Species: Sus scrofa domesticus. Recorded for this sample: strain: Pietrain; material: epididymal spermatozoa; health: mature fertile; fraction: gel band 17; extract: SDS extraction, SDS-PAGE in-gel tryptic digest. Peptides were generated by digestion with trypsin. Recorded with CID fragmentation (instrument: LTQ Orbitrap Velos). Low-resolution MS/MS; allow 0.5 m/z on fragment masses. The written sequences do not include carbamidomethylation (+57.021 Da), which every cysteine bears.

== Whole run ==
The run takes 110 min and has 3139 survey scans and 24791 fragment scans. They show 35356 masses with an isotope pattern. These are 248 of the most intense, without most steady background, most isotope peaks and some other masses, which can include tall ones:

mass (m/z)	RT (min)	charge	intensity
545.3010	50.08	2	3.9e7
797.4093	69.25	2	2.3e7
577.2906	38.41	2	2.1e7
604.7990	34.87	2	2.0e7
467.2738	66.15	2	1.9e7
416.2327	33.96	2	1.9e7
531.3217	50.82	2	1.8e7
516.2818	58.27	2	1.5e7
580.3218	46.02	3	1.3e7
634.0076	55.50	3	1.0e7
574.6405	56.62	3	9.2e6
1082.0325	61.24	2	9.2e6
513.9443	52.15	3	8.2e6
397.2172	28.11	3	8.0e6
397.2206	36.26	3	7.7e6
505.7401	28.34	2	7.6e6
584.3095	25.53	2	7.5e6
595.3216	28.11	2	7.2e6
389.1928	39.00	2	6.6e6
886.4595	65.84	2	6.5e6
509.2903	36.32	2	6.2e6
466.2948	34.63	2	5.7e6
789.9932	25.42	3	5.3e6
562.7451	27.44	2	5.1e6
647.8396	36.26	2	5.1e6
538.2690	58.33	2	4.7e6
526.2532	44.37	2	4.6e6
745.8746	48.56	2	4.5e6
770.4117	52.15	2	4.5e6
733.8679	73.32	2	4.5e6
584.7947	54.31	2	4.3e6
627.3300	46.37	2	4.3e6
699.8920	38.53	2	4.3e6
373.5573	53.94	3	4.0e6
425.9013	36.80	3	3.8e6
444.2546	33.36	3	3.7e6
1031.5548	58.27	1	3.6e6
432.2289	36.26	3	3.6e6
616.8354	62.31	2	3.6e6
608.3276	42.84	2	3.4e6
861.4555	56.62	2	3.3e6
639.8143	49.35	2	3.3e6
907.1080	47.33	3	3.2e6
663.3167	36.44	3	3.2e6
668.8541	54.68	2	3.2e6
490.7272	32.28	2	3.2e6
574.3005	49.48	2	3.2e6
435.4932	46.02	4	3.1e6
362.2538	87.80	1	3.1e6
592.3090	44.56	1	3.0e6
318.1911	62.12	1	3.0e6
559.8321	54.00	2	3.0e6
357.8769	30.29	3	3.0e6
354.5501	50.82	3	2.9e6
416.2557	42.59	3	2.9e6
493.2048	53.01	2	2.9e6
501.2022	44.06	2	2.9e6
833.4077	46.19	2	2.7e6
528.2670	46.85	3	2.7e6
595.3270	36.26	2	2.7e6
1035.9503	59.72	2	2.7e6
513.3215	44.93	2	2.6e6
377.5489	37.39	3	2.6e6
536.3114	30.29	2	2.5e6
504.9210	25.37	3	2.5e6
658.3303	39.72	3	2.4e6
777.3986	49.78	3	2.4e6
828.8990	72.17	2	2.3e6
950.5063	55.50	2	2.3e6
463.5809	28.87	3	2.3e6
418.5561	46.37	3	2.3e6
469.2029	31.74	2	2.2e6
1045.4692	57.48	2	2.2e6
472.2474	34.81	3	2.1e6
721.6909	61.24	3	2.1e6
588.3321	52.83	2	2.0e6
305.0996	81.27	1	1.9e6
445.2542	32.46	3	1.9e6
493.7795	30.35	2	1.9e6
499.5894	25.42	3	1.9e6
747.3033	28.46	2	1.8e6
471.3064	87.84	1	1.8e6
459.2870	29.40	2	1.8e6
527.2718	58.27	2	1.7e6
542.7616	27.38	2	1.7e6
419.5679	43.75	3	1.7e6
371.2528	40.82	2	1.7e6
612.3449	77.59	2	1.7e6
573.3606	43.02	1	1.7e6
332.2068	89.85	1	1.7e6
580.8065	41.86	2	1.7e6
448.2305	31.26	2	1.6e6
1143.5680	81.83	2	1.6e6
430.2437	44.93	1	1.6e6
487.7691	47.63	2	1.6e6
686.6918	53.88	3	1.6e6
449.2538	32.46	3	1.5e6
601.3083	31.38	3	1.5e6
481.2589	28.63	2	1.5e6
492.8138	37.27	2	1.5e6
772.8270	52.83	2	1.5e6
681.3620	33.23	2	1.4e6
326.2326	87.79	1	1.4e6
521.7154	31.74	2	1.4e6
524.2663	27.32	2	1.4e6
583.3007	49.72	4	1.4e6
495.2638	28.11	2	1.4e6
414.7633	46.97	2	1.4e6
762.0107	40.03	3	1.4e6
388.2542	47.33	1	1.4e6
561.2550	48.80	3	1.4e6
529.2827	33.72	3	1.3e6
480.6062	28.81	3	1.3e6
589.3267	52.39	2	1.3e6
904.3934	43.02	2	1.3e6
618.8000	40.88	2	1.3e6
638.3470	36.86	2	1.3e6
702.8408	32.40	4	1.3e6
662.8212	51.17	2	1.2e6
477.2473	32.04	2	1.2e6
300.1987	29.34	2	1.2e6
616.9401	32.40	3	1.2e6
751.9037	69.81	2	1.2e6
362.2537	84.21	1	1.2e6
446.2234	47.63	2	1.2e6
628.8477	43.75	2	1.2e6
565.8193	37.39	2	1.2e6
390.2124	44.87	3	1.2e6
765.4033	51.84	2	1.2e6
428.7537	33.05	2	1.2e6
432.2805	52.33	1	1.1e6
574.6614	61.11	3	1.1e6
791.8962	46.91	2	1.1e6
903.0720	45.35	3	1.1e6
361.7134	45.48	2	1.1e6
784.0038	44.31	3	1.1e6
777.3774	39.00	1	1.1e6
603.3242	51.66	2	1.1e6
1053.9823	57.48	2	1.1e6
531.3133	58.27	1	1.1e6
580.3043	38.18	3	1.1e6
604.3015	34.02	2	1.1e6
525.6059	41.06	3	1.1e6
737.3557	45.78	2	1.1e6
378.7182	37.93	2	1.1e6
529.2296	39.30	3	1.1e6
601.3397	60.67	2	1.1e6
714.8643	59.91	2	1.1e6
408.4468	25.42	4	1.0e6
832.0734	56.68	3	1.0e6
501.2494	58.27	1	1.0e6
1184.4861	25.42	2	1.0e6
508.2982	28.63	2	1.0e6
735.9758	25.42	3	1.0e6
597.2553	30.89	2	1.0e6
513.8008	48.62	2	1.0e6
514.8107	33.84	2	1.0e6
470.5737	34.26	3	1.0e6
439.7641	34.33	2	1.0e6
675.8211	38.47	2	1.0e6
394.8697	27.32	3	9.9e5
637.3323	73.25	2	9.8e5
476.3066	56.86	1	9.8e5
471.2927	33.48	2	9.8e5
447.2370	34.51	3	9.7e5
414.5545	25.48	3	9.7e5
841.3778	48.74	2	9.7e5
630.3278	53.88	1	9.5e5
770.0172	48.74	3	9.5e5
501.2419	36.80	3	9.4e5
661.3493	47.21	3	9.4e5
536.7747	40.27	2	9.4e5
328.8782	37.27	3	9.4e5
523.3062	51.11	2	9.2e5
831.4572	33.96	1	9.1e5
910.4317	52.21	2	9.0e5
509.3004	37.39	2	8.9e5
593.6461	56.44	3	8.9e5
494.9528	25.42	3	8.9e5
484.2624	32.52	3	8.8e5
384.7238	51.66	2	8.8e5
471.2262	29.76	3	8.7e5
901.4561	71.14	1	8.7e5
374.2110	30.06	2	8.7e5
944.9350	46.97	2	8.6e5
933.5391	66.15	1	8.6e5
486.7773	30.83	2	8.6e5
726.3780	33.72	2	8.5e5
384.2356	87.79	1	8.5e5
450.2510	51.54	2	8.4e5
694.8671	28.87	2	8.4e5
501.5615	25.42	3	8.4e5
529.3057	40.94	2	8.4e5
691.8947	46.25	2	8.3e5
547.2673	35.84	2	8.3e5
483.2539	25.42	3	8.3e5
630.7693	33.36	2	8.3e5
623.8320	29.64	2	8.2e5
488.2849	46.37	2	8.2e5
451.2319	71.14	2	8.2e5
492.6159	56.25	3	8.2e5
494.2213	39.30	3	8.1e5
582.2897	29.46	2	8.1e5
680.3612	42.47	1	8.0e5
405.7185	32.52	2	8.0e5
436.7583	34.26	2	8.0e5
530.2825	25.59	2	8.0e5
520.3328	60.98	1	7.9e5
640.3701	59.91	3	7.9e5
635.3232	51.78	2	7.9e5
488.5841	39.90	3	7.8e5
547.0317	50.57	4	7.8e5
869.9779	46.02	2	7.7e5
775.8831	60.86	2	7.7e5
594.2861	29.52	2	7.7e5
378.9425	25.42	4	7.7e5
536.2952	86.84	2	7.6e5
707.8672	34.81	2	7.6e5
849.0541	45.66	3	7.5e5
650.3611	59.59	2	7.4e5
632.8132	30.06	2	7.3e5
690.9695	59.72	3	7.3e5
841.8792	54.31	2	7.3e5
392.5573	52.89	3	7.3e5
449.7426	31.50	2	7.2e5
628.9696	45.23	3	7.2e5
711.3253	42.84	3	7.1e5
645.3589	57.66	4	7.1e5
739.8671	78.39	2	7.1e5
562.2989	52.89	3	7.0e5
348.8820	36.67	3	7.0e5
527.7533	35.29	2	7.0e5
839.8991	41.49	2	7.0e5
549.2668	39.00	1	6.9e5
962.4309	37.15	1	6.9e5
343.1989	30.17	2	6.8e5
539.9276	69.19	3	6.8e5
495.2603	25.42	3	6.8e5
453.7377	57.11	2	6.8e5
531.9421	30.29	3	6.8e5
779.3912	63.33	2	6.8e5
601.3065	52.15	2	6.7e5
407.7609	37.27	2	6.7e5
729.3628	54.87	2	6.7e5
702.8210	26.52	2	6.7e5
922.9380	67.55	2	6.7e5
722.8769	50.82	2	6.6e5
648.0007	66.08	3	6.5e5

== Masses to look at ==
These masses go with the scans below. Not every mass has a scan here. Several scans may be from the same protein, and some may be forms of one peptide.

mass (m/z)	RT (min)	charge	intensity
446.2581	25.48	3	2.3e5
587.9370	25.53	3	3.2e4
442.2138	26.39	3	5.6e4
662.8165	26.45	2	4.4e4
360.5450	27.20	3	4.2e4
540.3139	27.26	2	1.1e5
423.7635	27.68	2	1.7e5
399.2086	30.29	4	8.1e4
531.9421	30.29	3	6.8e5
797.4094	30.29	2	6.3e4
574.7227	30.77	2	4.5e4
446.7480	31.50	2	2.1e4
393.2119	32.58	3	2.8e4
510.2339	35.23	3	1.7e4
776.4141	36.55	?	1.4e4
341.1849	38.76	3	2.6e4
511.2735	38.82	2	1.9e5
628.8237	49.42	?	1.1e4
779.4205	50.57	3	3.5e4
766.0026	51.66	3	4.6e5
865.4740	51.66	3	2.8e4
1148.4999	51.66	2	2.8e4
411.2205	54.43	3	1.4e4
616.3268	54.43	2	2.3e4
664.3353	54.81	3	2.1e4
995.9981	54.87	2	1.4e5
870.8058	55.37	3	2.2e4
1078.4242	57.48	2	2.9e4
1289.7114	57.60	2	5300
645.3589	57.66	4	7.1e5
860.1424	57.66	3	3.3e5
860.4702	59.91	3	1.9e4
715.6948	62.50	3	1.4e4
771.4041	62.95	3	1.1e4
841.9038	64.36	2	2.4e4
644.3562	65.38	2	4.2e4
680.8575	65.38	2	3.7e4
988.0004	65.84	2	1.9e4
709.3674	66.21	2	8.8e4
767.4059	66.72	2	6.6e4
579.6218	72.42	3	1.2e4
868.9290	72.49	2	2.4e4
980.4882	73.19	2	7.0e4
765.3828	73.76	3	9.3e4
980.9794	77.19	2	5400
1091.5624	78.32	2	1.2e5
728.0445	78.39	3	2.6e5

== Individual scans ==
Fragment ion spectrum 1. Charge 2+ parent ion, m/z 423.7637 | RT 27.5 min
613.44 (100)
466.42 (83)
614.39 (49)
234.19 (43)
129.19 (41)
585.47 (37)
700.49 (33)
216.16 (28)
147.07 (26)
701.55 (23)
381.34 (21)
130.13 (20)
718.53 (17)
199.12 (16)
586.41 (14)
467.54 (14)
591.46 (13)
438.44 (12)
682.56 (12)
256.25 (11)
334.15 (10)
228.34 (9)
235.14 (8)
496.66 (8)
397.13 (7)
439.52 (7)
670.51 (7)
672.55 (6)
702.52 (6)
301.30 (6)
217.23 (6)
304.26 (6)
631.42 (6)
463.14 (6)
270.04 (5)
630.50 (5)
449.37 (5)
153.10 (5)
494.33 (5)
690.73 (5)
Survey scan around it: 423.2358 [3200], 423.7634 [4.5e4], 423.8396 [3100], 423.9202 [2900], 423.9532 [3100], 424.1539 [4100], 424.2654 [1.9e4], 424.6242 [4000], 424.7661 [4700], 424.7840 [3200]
Annotated peaks:
mz,ion
147.07,y1 +K
234.19,y2 +S
381.34,y3 +F
494.33,y4 +L
591.46,y5 +P
256.25,b2 +RV
466.42,b4 +PL
613.44,b5 +F
700.49,b6 +S
216.16,y2-18
449.37,b4-17
682.56,b6-18
129.19,a1
228.34,a2
467.54,b4 13C
614.39,b5 13C
Interpretation: RVPLFSK
P(correct): 0.99
Next best: none close
Protein: 1-phosphatidylinositol 4,5-bisphosphate phosphodiesterase zeta-1 (PLCZ, Q7YRU3)

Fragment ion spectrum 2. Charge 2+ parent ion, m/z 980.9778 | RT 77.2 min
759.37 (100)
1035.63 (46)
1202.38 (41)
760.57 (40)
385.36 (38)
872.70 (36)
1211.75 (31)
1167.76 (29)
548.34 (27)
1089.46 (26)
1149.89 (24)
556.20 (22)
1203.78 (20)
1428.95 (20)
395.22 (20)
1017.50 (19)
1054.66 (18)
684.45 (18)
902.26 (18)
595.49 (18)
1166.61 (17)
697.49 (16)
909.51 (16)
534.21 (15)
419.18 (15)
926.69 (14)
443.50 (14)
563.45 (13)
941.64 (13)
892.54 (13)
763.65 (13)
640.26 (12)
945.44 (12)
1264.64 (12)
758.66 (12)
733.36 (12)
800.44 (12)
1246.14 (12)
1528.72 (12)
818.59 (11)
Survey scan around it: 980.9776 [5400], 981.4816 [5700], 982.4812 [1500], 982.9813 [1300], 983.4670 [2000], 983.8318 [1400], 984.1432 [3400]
Annotated peaks:
mz,ion
563.45,y5
759.37,y7 +PV
872.70,y8 +I
1035.63,y9 +Y
1264.64,y11 +DN
1528.72,y13 +TY
534.21,b5
697.49,b6 +Y
1089.46,b9 +DNY
1202.38,b10 +I
1017.50,y9-18
909.51,b8-17
760.57,y7 13C
Interpretation: IN(+0.98)FGTYDNYIPVSELSK
P(correct): 0.95
Next best: none close
Protein: Cylicin N-terminal domain-containing protein (A0A4X1VEE8)

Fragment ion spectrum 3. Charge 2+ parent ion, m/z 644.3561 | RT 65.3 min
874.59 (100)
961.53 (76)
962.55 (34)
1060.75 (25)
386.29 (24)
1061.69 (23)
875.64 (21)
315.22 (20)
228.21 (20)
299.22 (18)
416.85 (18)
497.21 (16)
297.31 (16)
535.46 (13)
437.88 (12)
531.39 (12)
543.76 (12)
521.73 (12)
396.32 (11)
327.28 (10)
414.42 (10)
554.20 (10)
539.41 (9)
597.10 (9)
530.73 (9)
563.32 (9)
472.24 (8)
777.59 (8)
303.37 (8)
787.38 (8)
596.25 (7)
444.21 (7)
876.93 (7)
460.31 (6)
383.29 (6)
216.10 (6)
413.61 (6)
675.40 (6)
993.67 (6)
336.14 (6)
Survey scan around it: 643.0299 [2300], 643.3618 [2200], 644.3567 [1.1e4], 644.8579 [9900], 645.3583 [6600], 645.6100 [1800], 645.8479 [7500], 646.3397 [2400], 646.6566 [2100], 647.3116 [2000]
Annotated peaks:
mz,ion
303.37,y2 +QR
563.32,y4 +FL
777.59,y6 +VD
874.59,y7 +P
437.88,y7^2
961.53,y8 +S
1060.75,y9 +V
228.21,b3 +AGV
327.28,b4 +V
414.42,b5 +S
396.32,b5-18
299.22,a4
386.29,a5
875.64,y7 13C
962.55,y8 13C
Interpretation: AGVVSPVDFLQR
P(correct): 0.99
Next best: none close
Protein: Dynein axonemal heavy chain 17 (DNAH17, A0A8D0VEH4)

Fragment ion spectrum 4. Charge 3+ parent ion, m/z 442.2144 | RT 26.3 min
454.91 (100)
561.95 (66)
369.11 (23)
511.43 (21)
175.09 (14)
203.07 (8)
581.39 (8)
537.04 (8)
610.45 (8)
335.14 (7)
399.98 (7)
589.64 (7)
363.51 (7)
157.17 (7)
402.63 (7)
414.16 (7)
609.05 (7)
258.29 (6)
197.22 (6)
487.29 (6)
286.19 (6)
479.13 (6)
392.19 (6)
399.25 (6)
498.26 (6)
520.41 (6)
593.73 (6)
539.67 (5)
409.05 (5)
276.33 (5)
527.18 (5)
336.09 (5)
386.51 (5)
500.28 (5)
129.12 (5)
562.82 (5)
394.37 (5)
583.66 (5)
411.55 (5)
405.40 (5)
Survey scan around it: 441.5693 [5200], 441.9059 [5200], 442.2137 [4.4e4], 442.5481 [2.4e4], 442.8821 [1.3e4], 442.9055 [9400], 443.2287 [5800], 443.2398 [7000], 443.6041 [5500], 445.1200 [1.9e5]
Annotated peaks:
mz,ion
454.91,y7^2
511.43,y8^2 +I
561.95,y9^2 +T
203.07,b2 +DS
369.11,y9-18^3
175.09,a2
Interpretation: DSTIPKYDEEK
P(correct): 0.99
Next best: none close
Protein: Cylicin N-terminal domain-containing protein (A0A4X1VEE8)

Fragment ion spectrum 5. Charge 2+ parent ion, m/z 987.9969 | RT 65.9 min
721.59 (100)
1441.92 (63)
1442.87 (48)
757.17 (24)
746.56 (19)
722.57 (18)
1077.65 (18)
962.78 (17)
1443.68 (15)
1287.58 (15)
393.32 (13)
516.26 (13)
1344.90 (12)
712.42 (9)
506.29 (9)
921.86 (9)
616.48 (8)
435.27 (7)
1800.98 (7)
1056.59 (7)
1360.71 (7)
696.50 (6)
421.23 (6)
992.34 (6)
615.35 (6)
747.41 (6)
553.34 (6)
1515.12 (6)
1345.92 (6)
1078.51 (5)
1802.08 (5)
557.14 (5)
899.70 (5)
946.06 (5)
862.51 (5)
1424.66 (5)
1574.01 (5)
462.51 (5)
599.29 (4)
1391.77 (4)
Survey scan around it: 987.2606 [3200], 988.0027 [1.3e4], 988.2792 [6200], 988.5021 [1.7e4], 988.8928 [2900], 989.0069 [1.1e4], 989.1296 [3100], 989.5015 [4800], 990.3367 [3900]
Annotated peaks:
mz,ion
615.35,y5
746.56,y6 +M
962.78,y8 +TD
1077.65,y9 +D
1287.58,y11 +PL
1344.90,y12 +G
1441.92,y13 +P
721.59,y13^2
757.17,y14^2 +A
1360.71,b13
1800.98,b17
712.42,y13-18^2
516.26,b5-18
435.27,a4
506.29,a5
747.41,y6 13C
1078.51,y9 13C
1345.92,y12 13C
1442.87,y13 13C
1802.08,b17 13C
Interpretation: VLSYAPGPLDTDMQQIAR
P(correct): 0.99
Next best: none close
Protein: Sepiapterin reductase (SPR, A0A480ZCU6)

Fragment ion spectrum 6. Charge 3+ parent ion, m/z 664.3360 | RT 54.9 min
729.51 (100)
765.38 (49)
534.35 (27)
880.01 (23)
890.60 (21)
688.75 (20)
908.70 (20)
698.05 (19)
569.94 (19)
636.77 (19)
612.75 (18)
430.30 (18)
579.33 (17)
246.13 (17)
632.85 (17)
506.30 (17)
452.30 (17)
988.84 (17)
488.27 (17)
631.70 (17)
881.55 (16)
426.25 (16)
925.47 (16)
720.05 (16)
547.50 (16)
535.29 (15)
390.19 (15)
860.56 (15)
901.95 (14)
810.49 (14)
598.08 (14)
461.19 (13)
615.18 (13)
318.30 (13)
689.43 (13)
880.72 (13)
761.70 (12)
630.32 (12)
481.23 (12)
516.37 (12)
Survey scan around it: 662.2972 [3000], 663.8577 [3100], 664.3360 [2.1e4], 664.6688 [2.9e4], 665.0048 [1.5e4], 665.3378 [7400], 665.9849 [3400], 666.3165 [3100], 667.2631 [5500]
Annotated peaks:
mz,ion
246.13,y2 +AR
547.50,y9^2
729.51,y13^2
534.35,b5
631.70,b6 +P
860.56,y7-17
516.37,b5-18
Interpretation: VLSYAPGPLDTDM(+15.99)QQIAR
P(correct): 0.90
Next best: none close
Protein: Sepiapterin reductase (SPR, A0A480ZCU6)

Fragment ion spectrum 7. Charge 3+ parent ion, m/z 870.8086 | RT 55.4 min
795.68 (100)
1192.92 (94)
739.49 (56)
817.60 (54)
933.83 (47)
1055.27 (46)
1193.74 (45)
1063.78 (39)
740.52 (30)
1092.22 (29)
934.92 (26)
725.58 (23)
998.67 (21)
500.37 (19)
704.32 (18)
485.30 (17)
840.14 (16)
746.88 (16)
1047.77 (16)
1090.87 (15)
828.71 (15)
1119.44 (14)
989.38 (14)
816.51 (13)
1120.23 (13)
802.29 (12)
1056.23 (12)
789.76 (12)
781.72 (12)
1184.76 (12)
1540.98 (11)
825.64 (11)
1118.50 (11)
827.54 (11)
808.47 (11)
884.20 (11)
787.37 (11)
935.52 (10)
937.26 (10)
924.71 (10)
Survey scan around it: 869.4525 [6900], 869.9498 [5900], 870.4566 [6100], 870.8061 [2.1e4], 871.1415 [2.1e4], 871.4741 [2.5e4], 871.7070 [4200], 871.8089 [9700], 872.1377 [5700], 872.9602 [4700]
Annotated peaks:
mz,ion
739.49,y6
1063.78,y9 +PVK
725.58,y13^2
884.20,y15^2 +VW(+31.99)
933.83,y16^2 +V
1055.27,y18^2 +NE
1090.87,y19^2 +A
1119.44,y20^2 +G
1192.92,y21^2 +F
795.68,y21^3
825.64,y14-18^2
924.71,y16-18^2
816.51,a8
740.52,y6 13C
Interpretation: LIFGANEVVW(+31.99)GSNKPVKPPLQER
P(correct): 0.40
Next best: none close
Protein: Acrosin (ACR, P08001), if the peptide is right

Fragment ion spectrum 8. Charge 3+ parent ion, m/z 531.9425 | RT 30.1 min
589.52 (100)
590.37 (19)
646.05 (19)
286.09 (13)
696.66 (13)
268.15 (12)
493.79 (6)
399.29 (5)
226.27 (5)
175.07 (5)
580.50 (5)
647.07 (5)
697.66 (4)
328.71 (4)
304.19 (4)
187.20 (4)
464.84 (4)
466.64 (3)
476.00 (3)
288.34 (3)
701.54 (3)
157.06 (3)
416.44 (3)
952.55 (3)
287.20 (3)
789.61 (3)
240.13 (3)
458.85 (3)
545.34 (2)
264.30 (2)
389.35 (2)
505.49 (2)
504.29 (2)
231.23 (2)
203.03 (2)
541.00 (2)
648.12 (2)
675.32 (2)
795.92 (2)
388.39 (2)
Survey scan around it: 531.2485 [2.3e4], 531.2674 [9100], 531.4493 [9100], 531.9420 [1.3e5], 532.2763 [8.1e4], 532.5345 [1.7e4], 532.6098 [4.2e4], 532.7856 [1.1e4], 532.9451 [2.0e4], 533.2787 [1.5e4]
Compared with scan 4, this peptide measures about 269.18 Da heavier. The peaks in common include scan 4's b2. Moved by the same mass, divided by the ion's charge: that scan's y7^2 to 589.52 (y9^2 here), y8^2 to 646.05 (y10^2 here), y9^2 to 696.66 (y11^2 here).
Annotated peaks:
mz,ion
288.34,y2 +LR
416.44,y3 +K
545.34,y4 +E
789.61,y6 +DE
952.55,y7 +Y
541.00,y8^2 +K
589.52,y9^2 +P
646.05,y10^2 +I
696.66,y11^2 +T
203.03,b2 +DS
304.19,b3 +T
286.09,b3-18
Interpretation: DSTIPKYDEEKLR
P(correct): 0.99
Next best: none close
Protein: Cylicin N-terminal domain-containing protein (A0A4X1VEE8)

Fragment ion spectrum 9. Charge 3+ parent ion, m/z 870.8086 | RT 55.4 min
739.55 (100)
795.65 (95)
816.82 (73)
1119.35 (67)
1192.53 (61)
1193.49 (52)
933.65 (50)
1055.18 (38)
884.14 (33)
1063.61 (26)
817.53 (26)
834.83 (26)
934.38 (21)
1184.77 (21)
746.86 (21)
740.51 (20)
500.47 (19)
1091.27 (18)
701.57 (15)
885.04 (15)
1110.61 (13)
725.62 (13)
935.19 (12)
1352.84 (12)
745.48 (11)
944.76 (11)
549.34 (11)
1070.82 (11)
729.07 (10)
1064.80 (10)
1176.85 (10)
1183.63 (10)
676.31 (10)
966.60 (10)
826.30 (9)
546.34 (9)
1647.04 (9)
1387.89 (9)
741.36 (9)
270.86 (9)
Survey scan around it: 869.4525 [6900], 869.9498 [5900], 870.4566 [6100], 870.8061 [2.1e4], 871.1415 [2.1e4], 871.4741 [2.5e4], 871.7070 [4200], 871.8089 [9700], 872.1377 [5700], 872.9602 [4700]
Annotated peaks:
mz,ion
739.55,y6
966.60,y8 +VK
1063.61,y9 +P
725.62,y13^2
834.83,y14^2 +W(+31.99)
884.14,y15^2 +V
933.65,y16^2 +V
1055.18,y18^2 +NE
1119.35,y20^2 +GA
746.86,y20^3
1192.53,y21^2 +F
795.65,y21^3
745.48,b7
1183.63,y21-18^2
701.57,b13-18^2
740.51,y6 13C
1064.80,y9 13C
Interpretation: LIFGANEVVW(+31.99)GSNKPVKPPLQER
P(correct): 0.35
Next best: none close
Protein: Acrosin (ACR, P08001), if the peptide is right

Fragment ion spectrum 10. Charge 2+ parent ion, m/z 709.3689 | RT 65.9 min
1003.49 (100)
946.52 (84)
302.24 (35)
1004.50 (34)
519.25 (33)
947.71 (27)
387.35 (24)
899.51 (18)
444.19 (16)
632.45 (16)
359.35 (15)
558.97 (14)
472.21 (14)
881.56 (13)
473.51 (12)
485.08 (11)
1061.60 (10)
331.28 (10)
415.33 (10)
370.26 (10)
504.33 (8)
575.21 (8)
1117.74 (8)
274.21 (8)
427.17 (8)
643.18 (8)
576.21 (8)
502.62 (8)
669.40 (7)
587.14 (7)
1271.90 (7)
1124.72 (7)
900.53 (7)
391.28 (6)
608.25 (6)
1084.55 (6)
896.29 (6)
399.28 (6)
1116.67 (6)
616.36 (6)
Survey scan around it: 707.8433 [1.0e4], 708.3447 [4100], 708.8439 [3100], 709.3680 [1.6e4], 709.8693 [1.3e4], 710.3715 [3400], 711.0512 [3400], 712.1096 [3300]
Annotated peaks:
mz,ion
519.25,y4
632.45,y5 +L
946.52,y8 +PGC
1003.49,y9 +G
502.62,y9^2
1116.67,y10 +I
558.97,y10^2
302.24,b3 +GPF
415.33,b4 +I
472.21,b5 +G
899.51,b9
1124.72,b11 +PQ
1271.90,b12 +F
608.25,b7-18
881.56,b9-18
274.21,a3
387.35,a4
444.19,a5
900.53,b9 13C
947.71,y8 13C
1004.50,y9 13C
Interpretation: GPFIGPGCLPQFK
P(correct): 0.99
Next best: none close
Protein: Acrosin (ACR, P08001)

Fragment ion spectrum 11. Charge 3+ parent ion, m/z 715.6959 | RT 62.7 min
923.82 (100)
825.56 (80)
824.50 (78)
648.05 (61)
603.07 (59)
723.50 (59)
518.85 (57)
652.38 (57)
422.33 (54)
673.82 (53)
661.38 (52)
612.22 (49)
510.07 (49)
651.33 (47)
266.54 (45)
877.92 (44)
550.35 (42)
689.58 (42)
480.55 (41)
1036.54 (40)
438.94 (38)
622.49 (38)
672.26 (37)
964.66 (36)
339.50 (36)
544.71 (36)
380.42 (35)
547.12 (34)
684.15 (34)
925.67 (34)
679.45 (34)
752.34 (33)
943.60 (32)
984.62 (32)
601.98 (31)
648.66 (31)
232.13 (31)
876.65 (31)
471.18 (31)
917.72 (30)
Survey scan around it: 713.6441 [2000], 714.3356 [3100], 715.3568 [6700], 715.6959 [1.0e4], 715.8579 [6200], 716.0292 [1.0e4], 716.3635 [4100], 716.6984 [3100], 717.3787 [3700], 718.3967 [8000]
Annotated peaks:
mz,ion
723.50,y6
824.50,y7 +T
550.35,b6
876.65,b9 +PQT
438.94,b9^2
1036.54,b10 +C
518.85,b10^2
612.22,b11^2 +W
661.38,b12^2 +V
943.60,b17^2
Interpretation: AGPPRAPQTCWVTGWGYLK
P(correct): 0.90
Next best: none close
Protein: Acrosin (ACR, P08001)

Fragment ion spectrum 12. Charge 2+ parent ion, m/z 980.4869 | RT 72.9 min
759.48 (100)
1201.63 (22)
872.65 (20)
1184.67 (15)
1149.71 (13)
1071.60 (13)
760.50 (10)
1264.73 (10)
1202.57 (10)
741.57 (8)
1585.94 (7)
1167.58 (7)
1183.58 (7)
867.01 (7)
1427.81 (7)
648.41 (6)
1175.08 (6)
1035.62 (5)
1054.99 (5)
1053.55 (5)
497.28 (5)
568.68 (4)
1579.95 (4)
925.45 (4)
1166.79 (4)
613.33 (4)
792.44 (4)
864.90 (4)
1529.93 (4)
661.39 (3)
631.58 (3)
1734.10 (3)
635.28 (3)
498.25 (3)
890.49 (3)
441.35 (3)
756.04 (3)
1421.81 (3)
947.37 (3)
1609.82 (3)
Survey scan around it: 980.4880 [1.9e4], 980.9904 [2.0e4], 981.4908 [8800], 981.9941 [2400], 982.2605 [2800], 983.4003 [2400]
Against scan 2, the neutral mass is about 0.98 Da lighter. Recurring here: that scan's y7, y8, y9 and y11.
Annotated peaks:
mz,ion
759.48,y7
872.65,y8 +I
1035.62,y9 +Y
1149.71,y10 +N
1264.73,y11 +D
1427.81,y12 +Y
1585.94,y14 +GT
867.01,y15^2 +F
925.45,b8
1201.63,b10 +YI
741.57,y7-18
756.04,y13-18^2
1071.60,b9-17
1183.58,b10-18
1184.67,b10-17
760.50,y7 13C
1202.57,b10 13C
Interpretation: INFGTYDNYIPVSELSK
P(correct): 0.99
Next best: none close
Protein: Cylicin N-terminal domain-containing protein (A0A4X1VEE8)

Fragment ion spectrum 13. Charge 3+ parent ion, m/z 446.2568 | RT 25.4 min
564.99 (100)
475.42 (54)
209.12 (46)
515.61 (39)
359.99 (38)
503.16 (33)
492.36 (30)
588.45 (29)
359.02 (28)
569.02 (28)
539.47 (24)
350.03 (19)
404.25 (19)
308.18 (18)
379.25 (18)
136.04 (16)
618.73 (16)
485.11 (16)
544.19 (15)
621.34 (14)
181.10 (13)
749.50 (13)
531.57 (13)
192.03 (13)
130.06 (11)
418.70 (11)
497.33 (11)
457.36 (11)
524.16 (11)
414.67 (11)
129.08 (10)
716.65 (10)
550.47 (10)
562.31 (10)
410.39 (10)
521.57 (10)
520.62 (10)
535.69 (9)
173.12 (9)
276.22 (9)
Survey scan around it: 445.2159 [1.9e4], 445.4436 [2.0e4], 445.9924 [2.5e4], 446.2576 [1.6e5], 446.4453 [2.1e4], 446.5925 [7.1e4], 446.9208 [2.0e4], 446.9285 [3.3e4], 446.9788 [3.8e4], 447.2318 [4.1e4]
Annotated peaks:
mz,ion
276.22,y2 +EK
404.25,y3 +K
475.42,y4 +A
588.45,y5 +I
359.02,y6^2 +Q
515.61,y9^2 +ALE
564.99,y10^2 +V
209.12,b2 +AH
308.18,b3 +V
379.25,b4 +A
492.36,b5 +L
621.34,b6 +E
749.50,b7 +Q
531.57,b10^2 +IAK
181.10,a2
Interpretation: AHVALEQIAKEK
P(correct): 0.99
Next best: none close
Protein: Tetratricopeptide repeat protein 39B (A0A8D1YEB4)

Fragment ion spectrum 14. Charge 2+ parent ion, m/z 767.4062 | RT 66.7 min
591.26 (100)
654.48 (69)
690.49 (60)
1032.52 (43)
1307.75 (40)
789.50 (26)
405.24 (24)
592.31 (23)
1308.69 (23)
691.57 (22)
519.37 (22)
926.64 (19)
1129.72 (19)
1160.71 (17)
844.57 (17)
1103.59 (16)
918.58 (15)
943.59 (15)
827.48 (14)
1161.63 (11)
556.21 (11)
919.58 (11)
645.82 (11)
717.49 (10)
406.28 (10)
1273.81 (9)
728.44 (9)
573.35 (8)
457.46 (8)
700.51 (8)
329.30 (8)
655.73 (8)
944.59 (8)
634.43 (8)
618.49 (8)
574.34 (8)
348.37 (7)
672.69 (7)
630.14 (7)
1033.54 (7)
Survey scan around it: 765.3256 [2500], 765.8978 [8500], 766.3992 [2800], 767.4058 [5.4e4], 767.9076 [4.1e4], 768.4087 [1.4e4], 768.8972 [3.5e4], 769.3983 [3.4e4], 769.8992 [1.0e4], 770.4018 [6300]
Annotated peaks:
mz,ion
348.37,y3 +SNK
405.24,y4 +G
591.26,y5 +W
690.49,y6 +V
789.50,y7 +V
918.58,y8 +E
1032.52,y9 +N
1103.59,y10 +A
1160.71,y11 +G
1307.75,y12 +F
654.48,y12^2
844.57,b8
943.59,b9 +V
1129.72,b10 +W
1273.81,b12 +GS
573.35,y5-18
728.44,b7-17
827.48,b8-17
926.64,b9-17
717.49,a7
592.31,y5 13C
691.57,y6 13C
919.58,y8 13C
944.59,b9 13C
1033.54,y9 13C
1161.63,y11 13C
1308.69,y12 13C
Interpretation: LIFGANEVVWGSNK
P(correct): 0.99
Next best: none close
Protein: Acrosin (ACR, P08001)

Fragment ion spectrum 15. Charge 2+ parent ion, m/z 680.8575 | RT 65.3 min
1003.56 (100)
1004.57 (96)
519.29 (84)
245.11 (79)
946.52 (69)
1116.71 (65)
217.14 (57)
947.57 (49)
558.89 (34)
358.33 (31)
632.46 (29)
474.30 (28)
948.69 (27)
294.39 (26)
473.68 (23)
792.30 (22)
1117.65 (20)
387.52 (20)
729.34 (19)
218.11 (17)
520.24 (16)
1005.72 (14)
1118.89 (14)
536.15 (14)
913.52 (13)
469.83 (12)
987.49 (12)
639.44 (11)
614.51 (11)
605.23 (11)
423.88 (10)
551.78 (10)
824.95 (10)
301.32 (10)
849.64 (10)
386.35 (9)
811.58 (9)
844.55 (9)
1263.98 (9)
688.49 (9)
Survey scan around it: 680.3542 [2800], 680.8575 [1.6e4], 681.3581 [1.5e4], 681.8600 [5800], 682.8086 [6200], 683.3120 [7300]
Relative to scan 10, this peptide measures about 57.02 Da lighter. The peaks in common include scan 10's y4, y5, y8, y9, y10 and y10^2. Moved by the same mass, divided by the ion's charge: scan 10's b3 to 245.11 (b2 here), b4 to 358.33 (b3 here), y9^2 to 473.68 (y8^2 here).
Annotated peaks:
mz,ion
294.39,y2 +FK
519.29,y4 +PQ
632.46,y5 +L
792.30,y6 +C
849.64,y7 +G
946.52,y8 +P
473.68,y8^2
1003.56,y9 +G
1116.71,y10 +I
558.89,y10^2
245.11,b2 +PF
358.33,b3 +I
729.34,b7
614.51,y5-18
217.14,a2
520.24,y4 13C
947.57,y8 13C
1117.65,y10 13C
Interpretation: PFIGPGCLPQFK
P(correct): 0.99
Next best: none close
Protein: Acrosin (ACR, P08001)

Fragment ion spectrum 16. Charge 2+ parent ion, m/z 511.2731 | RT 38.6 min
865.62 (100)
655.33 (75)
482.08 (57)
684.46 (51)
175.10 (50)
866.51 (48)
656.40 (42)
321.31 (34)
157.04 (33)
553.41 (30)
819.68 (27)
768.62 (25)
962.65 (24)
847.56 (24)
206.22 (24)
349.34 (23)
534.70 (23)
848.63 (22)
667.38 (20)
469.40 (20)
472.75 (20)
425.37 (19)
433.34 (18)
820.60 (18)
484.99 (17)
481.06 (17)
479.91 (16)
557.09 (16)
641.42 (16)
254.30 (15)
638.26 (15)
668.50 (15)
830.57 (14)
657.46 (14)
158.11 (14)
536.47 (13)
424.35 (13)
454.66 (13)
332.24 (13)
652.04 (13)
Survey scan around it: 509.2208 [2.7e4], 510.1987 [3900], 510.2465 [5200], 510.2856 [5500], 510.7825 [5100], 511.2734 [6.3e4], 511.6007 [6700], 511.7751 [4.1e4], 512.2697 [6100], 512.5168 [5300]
Annotated peaks:
mz,ion
175.10,y1 +R
469.40,y3 +MY
655.33,y4 +W
768.62,y5 +L
865.62,y6 +P
433.34,y6^2
254.30,b2 +RP
553.41,b4 +LW
684.46,b5 +M
847.56,b6 +Y
349.34,b3-18
536.47,b4-17
667.38,b5-17
830.57,b6-17
656.40,y4 13C
866.51,y6 13C
Interpretation: RPLWMYR
P(correct): 0.99
Next best: none close
Protein: Cylicin N-terminal domain-containing protein (A0A4X1VEE8)

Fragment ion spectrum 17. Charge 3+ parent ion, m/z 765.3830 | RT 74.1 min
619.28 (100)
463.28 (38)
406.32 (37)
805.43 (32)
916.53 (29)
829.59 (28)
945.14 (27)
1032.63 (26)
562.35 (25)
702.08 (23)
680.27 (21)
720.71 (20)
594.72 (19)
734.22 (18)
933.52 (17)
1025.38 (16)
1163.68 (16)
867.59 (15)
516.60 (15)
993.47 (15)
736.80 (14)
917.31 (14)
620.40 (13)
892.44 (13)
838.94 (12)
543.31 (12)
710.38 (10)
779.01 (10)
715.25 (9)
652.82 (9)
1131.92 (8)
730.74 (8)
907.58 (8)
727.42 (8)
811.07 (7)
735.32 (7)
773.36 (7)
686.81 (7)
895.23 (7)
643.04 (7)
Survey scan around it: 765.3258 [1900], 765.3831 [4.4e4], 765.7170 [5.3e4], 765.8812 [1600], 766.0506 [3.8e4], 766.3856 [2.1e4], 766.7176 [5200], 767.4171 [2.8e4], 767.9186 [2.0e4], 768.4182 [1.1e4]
Annotated peaks:
mz,ion
406.32,y3 +CAR
463.28,y4 +G
562.35,y5 +V
619.28,y6 +G
805.43,y7 +W
892.44,y8 +S
993.47,y9 +T
1163.68,y11 +GI
727.42,y20^3
933.52,b8
1032.63,b9 +V
594.72,b11^2 +VG
702.08,b13^2 +IT
945.14,b18^2
1025.38,b19^2 +C
829.59,b15-18^2
907.58,b17-18^2
916.53,b17^2 or b8-17
620.40,y6 13C
Interpretation: DRAENTFVVVGITSWGVGCAR
P(correct): 0.99
Next best: none close
Protein: Acrosin (ACR, P08001)

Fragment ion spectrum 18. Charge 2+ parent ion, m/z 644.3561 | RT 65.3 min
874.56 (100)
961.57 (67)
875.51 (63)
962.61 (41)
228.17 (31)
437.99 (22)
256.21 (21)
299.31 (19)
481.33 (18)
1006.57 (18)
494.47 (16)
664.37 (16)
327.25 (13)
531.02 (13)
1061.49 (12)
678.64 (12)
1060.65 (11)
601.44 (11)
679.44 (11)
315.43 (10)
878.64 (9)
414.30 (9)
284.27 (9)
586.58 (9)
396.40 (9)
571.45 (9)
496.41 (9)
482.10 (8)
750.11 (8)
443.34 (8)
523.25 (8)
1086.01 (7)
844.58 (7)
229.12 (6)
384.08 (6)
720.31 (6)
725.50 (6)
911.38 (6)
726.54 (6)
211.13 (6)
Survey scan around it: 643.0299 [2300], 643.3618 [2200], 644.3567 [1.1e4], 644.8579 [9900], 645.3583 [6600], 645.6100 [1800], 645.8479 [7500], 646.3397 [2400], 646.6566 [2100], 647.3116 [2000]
The same precursor as scan 3 and at about the same time. The peaks in common include scan 3's b3, b4, b5, y7, y7^2, y8 and y9.
Annotated peaks:
mz,ion
874.56,y7
437.99,y7^2
961.57,y8 +S
481.33,y8^2
1060.65,y9 +V
531.02,y9^2
228.17,b3 +AGV
327.25,b4 +V
414.30,b5 +S
725.50,b8 +PVD
571.45,y10-18^2
211.13,b3-17
396.40,b5-18
299.31,a4
844.58,a9
875.51,y7 13C
962.61,y8 13C
Interpretation: AGVVSPVDFLQR
P(correct): 0.90
Next best: none close
Protein: Dynein axonemal heavy chain 17 (DNAH17, A0A8D0VEH4)

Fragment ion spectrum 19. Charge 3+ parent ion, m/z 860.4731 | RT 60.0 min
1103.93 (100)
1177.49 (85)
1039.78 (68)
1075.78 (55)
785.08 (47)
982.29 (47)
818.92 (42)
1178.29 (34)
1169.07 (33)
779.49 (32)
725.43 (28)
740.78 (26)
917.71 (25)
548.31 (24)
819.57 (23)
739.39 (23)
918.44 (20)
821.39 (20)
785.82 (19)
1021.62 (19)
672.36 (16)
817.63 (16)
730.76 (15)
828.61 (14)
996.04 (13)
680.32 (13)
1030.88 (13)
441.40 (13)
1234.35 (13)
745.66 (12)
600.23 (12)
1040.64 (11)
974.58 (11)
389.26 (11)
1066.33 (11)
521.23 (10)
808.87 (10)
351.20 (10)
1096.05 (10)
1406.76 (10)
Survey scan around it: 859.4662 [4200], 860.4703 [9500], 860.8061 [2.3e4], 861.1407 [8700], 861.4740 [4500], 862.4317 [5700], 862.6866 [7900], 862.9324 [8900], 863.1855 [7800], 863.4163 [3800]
Annotated peaks:
mz,ion
739.39,y6
725.43,y13^2
818.92,y14^2 +W
917.71,y16^2 +VV
982.29,y17^2 +E
1039.78,y18^2 +N(+0.98)
1103.93,y20^2 +GA
1177.49,y21^2 +F
785.08,y21^3
600.23,b6-17
Interpretation: LIFGAN(+0.98)EVVWGSNKPVKPPLQER
P(correct): 0.65
Next best: LIFGANEVVWGSN(+0.98)KPVKPPLQER, probability 0.15
Protein: Acrosin (ACR, P08001), if the peptide is right

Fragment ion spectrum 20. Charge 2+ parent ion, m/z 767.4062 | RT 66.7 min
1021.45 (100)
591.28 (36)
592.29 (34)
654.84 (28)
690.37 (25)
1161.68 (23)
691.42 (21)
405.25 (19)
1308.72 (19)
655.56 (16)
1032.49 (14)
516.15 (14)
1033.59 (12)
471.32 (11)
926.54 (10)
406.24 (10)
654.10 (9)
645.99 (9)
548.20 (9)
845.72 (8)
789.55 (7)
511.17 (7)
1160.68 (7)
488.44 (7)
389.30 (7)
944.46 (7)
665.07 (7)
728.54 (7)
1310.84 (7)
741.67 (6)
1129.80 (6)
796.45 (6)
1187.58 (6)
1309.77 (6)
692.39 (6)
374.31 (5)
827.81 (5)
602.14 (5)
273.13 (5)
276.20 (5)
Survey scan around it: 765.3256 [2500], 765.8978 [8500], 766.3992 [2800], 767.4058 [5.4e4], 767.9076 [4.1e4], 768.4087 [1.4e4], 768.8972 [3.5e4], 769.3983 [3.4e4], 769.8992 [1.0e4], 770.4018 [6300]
Same precursor as scan 14 and at about the same time. The peaks in common include that scan's b10, y4, y5, y6, y7, y9 and y11.
Annotated peaks:
mz,ion
405.25,y4
591.28,y5 +W
690.37,y6 +V
789.55,y7 +V
1032.49,y9 +NE
1160.68,y11 +GA
374.31,b3 +LIF
1129.80,b10
926.54,b9-17
1033.59,y9 13C
Interpretation: LIFGANEVVWGSNK
P(correct): 0.99
Next best: none close
Protein: Acrosin (ACR, P08001)

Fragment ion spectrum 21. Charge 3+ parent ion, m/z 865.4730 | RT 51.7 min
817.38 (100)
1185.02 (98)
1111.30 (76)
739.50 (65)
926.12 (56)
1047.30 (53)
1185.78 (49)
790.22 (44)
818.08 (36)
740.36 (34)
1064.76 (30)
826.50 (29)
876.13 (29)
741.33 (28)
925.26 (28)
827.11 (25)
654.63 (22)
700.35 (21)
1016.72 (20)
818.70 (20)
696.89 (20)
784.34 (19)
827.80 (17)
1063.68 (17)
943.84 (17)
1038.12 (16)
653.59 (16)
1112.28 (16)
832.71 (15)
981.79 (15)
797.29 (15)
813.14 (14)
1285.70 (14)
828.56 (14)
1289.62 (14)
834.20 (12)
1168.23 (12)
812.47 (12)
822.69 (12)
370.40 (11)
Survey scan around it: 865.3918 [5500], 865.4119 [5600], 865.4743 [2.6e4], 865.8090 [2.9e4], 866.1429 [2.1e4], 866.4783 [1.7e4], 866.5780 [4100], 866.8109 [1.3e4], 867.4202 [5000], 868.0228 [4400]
Annotated peaks:
mz,ion
739.50,y6
370.40,y6^2
1063.68,y9 +PVK
653.59,y11^2 +NK
696.89,y12^2 +S
876.13,y15^2 +VW(+15.99)G
1047.30,y18^2 +NEV
1111.30,y20^2 +GA
1185.02,y21^2 +F
790.22,y21^3
943.84,b9
1289.62,b12 +W(+15.99)GS
1038.12,y18-18^2
1016.72,b19-18^2
826.50,y14^2 or b8-18
740.36,y6 13C
Interpretation: LIFGANEVVW(+15.99)GSNKPVKPPLQER
P(correct): 0.40
Next best: none close
Protein: Acrosin (ACR, P08001), if the peptide is right

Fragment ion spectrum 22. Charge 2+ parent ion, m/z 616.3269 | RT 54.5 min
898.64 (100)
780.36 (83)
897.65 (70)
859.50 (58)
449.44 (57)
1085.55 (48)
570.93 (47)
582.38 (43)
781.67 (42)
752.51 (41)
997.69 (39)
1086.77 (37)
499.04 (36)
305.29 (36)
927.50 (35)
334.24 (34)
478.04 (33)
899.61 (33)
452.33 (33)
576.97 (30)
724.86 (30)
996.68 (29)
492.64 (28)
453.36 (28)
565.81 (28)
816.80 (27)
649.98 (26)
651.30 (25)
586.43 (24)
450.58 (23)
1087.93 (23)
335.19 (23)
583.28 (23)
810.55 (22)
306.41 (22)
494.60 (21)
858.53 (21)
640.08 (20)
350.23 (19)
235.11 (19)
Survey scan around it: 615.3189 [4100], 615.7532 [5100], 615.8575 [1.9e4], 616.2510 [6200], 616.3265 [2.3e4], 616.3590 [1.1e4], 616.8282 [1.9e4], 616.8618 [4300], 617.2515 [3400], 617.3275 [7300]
Annotated peaks:
mz,ion
305.29,y3 +SAK
452.33,y4 +F
859.50,y7 +FFI
565.81,y9^2 +RD
334.24,b5^2
780.36,b6 +I
927.50,b7 +F
1085.55,b9 +SA
996.68,b8-18
Interpretation: TRDFFIFSAK
P(correct): 0.99
Next best: none close
Protein: Uncharacterized protein (A0A8D1NH32)

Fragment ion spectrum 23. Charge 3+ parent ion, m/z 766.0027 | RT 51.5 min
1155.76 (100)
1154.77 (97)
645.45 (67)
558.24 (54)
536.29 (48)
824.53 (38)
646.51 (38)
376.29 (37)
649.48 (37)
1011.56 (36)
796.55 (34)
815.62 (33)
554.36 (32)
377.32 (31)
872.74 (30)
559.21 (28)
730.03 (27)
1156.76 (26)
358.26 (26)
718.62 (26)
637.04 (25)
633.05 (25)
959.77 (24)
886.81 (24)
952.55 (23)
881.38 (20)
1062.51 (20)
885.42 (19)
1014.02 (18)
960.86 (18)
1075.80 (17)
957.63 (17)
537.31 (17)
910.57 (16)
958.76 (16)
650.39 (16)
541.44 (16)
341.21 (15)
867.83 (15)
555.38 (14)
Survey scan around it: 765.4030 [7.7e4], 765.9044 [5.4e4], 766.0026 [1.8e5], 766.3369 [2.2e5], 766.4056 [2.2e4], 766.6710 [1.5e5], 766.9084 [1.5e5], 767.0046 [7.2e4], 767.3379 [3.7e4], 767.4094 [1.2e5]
Annotated peaks:
mz,ion
376.29,y3 +TQK
536.29,y4 +C
649.48,y5 +L
796.55,y6 +F
910.57,y7 +N
1011.56,y8 +T
637.04,y10^2 +TC
824.53,b14^2
881.38,b15^2 +L
1075.80,b18^2 +CTQ
358.26,y3-18
554.36,b10-18^2
815.62,b14-18^2
537.31,y4 13C
650.39,y5 13C
Interpretation: HPSAPSCWTTCTNFLCTQK
P(correct): 0.99
Next best: none close
Protein: Proteolipid protein 2 (A0A8D1NYW4)

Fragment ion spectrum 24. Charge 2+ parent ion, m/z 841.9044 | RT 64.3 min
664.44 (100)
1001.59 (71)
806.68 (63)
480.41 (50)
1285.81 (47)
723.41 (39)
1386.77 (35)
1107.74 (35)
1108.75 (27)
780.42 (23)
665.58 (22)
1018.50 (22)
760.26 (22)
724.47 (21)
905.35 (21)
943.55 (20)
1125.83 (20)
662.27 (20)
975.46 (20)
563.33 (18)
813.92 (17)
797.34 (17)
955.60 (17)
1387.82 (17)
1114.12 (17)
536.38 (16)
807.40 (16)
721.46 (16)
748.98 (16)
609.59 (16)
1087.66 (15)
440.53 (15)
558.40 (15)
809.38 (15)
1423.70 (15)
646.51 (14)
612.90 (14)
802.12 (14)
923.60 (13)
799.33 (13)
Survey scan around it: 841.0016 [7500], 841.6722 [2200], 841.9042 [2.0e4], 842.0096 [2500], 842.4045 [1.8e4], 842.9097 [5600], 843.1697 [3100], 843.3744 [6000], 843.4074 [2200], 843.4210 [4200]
Annotated peaks:
mz,ion
480.41,y4
723.41,y6 +GW
923.60,y8 +VT
1125.83,y9 +W(+15.99)
563.33,y9^2
1285.81,y10 +C
1386.77,y11 +T
806.68,y13^2 +PQ
558.40,b5
760.26,b6 +W(+15.99)
1423.70,b12
943.55,b8-17
724.47,y6 13C
1387.82,y11 13C
Interpretation: APQTCW(+15.99)VTGWGYLK
P(correct): 0.90
Next best: none close
Protein: Acrosin (ACR, P08001)

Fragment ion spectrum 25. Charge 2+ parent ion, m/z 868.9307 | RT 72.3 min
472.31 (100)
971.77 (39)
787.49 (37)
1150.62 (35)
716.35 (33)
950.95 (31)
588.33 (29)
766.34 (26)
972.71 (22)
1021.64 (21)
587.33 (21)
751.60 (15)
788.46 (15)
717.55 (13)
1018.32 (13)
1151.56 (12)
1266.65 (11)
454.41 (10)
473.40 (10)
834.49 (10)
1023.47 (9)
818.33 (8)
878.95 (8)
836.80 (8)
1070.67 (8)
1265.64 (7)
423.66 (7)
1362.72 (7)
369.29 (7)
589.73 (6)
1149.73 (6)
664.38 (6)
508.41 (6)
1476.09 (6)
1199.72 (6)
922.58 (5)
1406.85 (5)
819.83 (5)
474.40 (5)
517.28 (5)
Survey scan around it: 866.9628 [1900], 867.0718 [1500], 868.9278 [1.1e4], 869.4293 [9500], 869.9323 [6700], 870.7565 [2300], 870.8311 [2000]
Annotated peaks:
mz,ion
472.31,y4
587.33,y5 +D
716.35,y6 +E
787.49,y7 +A
971.77,y9 +LA
1070.67,y10 +V
766.34,b6
1021.64,b9 +LAA
1150.62,b10 +E
1265.64,b11 +D
1362.72,b12 +P
454.41,y4-18
922.58,a8
473.40,y4 13C
717.55,y6 13C
788.46,y7 13C
972.71,y9 13C
1151.56,b10 13C
Interpretation: DM(+15.99)IYQVLAAEDPSLR
P(correct): 0.99
Next best: none close
Protein: Sepiapterin reductase (SPR, A0A480ZCU6)

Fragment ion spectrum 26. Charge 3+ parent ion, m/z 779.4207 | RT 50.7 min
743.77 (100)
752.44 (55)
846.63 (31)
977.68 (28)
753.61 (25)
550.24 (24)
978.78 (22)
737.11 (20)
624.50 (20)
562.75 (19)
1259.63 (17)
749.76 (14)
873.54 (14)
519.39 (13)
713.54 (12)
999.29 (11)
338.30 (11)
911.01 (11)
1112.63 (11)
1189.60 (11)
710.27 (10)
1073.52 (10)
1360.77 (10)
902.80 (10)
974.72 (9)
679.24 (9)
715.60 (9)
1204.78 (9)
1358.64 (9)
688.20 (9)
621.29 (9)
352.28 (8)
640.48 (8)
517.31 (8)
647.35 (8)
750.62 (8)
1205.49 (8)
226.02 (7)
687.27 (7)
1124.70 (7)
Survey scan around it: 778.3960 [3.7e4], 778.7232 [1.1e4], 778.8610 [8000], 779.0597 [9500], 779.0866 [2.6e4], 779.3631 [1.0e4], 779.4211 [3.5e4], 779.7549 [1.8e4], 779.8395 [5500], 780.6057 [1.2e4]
Annotated peaks:
mz,ion
752.44,y7
977.68,y9 +PK
562.75,y10^2 +F
519.39,y14^3
846.63,y15^2 +H
911.01,y16^2 +Q
974.72,y17^2 +Q
688.20,y18^3 +N
999.29,b8
1112.63,b9 +L
1358.64,b11 +VF
753.61,y7 13C
978.78,y9 13C
Interpretation: SWNQQHFALVFPKPPRPGTK with an M+1 precursor
P(correct): 0.90
Next best: none close
Protein: Cylicin N-terminal domain-containing protein (A0A4X1VEE8)

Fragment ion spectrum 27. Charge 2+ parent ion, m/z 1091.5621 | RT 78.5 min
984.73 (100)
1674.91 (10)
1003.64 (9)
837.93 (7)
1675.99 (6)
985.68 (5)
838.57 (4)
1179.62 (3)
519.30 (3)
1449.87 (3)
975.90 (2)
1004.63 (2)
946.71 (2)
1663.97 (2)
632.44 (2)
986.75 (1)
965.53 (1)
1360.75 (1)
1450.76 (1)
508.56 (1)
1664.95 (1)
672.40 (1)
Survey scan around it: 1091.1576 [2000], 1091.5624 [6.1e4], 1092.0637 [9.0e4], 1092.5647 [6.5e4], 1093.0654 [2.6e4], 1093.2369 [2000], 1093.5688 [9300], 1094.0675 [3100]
Against scan 10, this peptide measures about 764.39 Da heavier. Recurring here: scan 10's y4, y5, y8 and y9. Moved by the same mass: that scan's b4 to 1179.62 (b11 here), b9 to 1663.97 (b16 here).
Annotated peaks:
mz,ion
519.30,y4
632.44,y5 +L
946.71,y8 +PGC
1003.64,y9 +G
1674.91,y15
837.93,y15^2
984.73,y18^2 +PPV
1179.62,b11
1663.97,b16
1004.63,y9 13C
1664.95,b16 13C
1675.99,y15 13C
Interpretation: ITPPVPCGPFIGPGCLPQFK
P(correct): 0.90
Next best: none close
Protein: Acrosin (ACR, P08001)

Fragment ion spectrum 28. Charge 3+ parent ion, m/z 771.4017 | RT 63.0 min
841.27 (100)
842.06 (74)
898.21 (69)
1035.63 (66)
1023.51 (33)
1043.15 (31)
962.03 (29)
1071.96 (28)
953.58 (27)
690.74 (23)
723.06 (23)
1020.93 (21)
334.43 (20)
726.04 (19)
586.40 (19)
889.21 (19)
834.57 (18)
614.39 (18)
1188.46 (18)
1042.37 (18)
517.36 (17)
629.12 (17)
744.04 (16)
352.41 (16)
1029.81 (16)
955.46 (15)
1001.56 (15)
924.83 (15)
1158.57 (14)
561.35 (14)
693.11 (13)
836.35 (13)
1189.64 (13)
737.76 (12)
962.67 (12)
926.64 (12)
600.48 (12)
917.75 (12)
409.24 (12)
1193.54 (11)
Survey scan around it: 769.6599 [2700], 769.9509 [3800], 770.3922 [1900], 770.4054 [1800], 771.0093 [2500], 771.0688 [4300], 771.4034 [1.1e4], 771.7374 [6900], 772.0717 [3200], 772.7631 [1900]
Annotated peaks:
mz,ion
409.24,y3 +AYR
629.12,y11^2
693.11,y12^2 +Q
841.27,y15^2 +PQA
561.35,y15^3
898.21,y16^2 +N
962.03,y17^2 +Q
1035.63,y18^2 +F
517.36,b5
614.39,b6-17
Interpretation: AVAFQNPQAQVLENLHAAAYR with an M+1 precursor
P(correct): 0.60
Next best: AVAFQNPQAQVLEN(+0.98)LHAAAYR, probability 0.20
Protein: Cytochrome b-c1 complex subunit 2, mitochondrial (A0A480ZC83), if the peptide is right

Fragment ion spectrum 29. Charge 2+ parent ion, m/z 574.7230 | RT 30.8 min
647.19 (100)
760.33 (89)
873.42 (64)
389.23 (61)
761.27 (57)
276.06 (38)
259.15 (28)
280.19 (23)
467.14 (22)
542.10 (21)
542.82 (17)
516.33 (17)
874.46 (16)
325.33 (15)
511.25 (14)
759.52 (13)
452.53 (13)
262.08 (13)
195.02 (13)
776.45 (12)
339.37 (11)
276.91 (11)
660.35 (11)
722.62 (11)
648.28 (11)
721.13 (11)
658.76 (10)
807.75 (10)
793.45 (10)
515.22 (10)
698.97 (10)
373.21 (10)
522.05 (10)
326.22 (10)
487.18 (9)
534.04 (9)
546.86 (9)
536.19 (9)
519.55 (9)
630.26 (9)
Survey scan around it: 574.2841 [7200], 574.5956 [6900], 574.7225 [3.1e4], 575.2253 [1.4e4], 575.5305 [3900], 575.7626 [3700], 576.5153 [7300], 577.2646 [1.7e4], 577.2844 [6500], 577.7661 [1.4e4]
Annotated peaks: nothing assigned
Interpretation: not identified

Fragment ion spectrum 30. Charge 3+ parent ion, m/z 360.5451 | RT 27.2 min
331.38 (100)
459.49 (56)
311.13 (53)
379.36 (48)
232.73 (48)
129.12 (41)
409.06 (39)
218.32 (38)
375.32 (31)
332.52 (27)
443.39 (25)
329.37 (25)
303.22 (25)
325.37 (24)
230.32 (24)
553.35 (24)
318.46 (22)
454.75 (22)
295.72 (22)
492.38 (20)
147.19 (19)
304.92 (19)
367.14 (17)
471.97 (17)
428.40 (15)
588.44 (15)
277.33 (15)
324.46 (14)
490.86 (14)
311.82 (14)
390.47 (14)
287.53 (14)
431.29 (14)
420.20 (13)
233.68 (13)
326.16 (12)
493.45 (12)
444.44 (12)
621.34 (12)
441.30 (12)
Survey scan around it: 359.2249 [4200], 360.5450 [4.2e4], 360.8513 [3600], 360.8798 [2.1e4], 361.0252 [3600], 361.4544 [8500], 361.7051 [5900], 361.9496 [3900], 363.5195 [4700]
Relative to scan 13, the neutral mass is about 257.14 Da lighter. The peaks in common include that scan's b4 and b5. Moved by the same mass, divided by the ion's charge: scan 13's y3 to 147.19 (y1 here), y4 to 218.32 (y2 here), y5 to 331.38 (y3 here), y6^2 to 230.32 (y4^2 here).
Annotated peaks:
mz,ion
147.19,y1 +K
218.32,y2 +A
331.38,y3 +I
459.49,y4 +Q
230.32,y4^2
588.44,y5 +E
379.36,b4
492.38,b5 +L
311.13,b6^2 +E
375.32,b7^2 +Q
Interpretation: AHVALEQIAK
P(correct): 0.99
Next best: none close
Protein: Tetratricopeptide repeat protein 39B (A0A8D1YEB4)

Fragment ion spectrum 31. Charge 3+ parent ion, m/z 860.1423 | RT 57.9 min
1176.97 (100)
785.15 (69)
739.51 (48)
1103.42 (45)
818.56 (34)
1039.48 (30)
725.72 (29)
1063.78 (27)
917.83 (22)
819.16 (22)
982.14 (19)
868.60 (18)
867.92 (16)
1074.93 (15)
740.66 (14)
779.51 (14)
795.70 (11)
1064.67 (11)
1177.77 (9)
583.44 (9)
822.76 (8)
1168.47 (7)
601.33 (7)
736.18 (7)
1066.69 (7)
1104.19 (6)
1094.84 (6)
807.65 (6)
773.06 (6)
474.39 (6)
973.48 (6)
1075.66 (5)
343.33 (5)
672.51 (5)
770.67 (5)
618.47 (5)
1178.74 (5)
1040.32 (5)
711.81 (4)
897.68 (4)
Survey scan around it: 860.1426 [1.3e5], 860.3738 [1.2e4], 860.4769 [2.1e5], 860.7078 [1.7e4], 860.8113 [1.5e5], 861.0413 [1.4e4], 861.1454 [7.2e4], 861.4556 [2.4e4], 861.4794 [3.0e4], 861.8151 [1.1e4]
Annotated peaks:
mz,ion
739.51,y6
1063.78,y9 +PVK
725.72,y13^2
818.56,y14^2 +W
917.83,y16^2 +VV
982.14,y17^2 +E
1039.48,y18^2 +N
1074.93,y19^2 +A
1103.42,y20^2 +G
736.18,y20^3
1176.97,y21^2 +F
785.15,y21^3
822.76,y22^3 +I
474.39,a5
867.92,y15^2 or y7
740.66,y6 13C
1064.67,y9 13C
Interpretation: LIFGANEVVWGSNKPVKPPLQER
P(correct): 0.99
Next best: none close
Protein: Acrosin (ACR, P08001)

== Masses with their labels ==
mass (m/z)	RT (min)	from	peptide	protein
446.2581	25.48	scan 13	AHVALEQIAKEK	Tetratricopeptide repeat protein 39B (A0A8D1YEB4)
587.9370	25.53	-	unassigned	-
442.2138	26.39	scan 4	DSTIPKYDEEK	Cylicin N-terminal domain-containing protein (A0A4X1VEE8)
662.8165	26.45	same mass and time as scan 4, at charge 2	DSTIPKYDEEK	Cylicin N-terminal domain-containing protein (A0A4X1VEE8)
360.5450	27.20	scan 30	AHVALEQIAK	Tetratricopeptide repeat protein 39B (A0A8D1YEB4)
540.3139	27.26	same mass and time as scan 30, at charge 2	AHVALEQIAK	Tetratricopeptide repeat protein 39B (A0A8D1YEB4)
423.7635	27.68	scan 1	RVPLFSK	PLCZ
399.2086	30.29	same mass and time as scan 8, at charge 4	DSTIPKYDEEKLR	Cylicin N-terminal domain-containing protein (A0A4X1VEE8)
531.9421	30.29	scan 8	DSTIPKYDEEKLR	Cylicin N-terminal domain-containing protein (A0A4X1VEE8)
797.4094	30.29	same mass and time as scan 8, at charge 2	DSTIPKYDEEKLR	Cylicin N-terminal domain-containing protein (A0A4X1VEE8)
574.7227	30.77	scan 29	unassigned	-
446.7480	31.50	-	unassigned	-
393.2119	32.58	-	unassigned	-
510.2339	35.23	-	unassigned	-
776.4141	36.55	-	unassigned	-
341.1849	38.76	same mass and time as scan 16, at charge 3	RPLWMYR	Cylicin N-terminal domain-containing protein (A0A4X1VEE8)
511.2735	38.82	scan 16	RPLWMYR	Cylicin N-terminal domain-containing protein (A0A4X1VEE8)
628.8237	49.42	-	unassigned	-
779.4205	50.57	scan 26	SWNQQHFALVFPKPPRPGTK with an M+1 precursor	Cylicin N-terminal domain-containing protein (A0A4X1VEE8)
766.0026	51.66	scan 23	HPSAPSCWTTCTNFLCTQK	Proteolipid protein 2 (A0A8D1NYW4)
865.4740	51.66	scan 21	LIFGANEVVW(+15.99)GSNKPVKPPLQER (only a guess)	ACR, if the peptide is right
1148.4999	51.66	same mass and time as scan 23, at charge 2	HPSAPSCWTTCTNFLCTQK	Proteolipid protein 2 (A0A8D1NYW4)
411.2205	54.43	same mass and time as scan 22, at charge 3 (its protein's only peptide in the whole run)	TRDFFIFSAK	Uncharacterized protein (A0A8D1NH32) (rests on one peptide)
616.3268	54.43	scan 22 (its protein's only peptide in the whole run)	TRDFFIFSAK	Uncharacterized protein (A0A8D1NH32) (rests on one peptide)
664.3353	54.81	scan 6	VLSYAPGPLDTDM(+15.99)QQIAR	SPR
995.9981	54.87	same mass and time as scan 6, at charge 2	VLSYAPGPLDTDM(+15.99)QQIAR	SPR
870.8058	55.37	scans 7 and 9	LIFGANEVVW(+31.99)GSNKPVKPPLQER (only a guess)	ACR, if the peptide is right
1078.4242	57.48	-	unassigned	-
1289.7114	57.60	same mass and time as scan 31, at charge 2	LIFGANEVVWGSNKPVKPPLQER	ACR
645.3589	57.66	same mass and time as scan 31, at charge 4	LIFGANEVVWGSNKPVKPPLQER	ACR
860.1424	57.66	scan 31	LIFGANEVVWGSNKPVKPPLQER	ACR
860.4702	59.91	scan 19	LIFGAN(+0.98)EVVWGSNKPVKPPLQER (uncertain)	ACR, if the peptide is right
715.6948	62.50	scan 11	AGPPRAPQTCWVTGWGYLK	ACR
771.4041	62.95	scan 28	AVAFQNPQAQVLENLHAAAYR with an M+1 precursor (uncertain)	Cytochrome b-c1 complex subunit 2, mitochondrial (A0A480ZC83), if the peptide is right
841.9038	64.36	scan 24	APQTCW(+15.99)VTGWGYLK	ACR
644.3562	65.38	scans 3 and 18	AGVVSPVDFLQR	DNAH17
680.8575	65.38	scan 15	PFIGPGCLPQFK	ACR
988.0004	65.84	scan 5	VLSYAPGPLDTDMQQIAR	SPR
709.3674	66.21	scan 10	GPFIGPGCLPQFK	ACR
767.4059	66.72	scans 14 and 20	LIFGANEVVWGSNK	ACR
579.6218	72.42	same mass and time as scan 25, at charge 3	DM(+15.99)IYQVLAAEDPSLR	SPR
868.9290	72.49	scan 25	DM(+15.99)IYQVLAAEDPSLR	SPR
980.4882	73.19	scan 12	INFGTYDNYIPVSELSK	Cylicin N-terminal domain-containing protein (A0A4X1VEE8)
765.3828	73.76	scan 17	DRAENTFVVVGITSWGVGCAR	ACR
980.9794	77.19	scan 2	IN(+0.98)FGTYDNYIPVSELSK	Cylicin N-terminal domain-containing protein (A0A4X1VEE8)
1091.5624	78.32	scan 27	ITPPVPCGPFIGPGCLPQFK	ACR
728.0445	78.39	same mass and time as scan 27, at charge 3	ITPPVPCGPFIGPGCLPQFK	ACR

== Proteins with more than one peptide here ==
- Scans 2, 4, 8, 12, 16 and 26: 5 peptides of Cylicin N-terminal domain-containing protein (A0A4X1VEE8). These scans cover residues 9-25, 27-46, 56-68 and 73-79 of its 439 residues.
- Scans 5, 6 and 25: 2 peptides of Sepiapterin reductase (SPR, A0A480ZCU6). These scans cover residues 184-216 of its 266 residues.
- Scans 10, 11, 14, 15, 17, 20, 24, 27 and 31: 8 peptides of Acrosin (ACR, P08001). These scans cover residues 99-121, 146-184 and 246-266 of its 415 residues. Scans 7, 9, 19 and 21 may belong here too.
- Scans 13 and 30: 2 peptides of Tetratricopeptide repeat protein 39B (A0A8D1YEB4). These scans cover residues 579-590 of its 590 residues.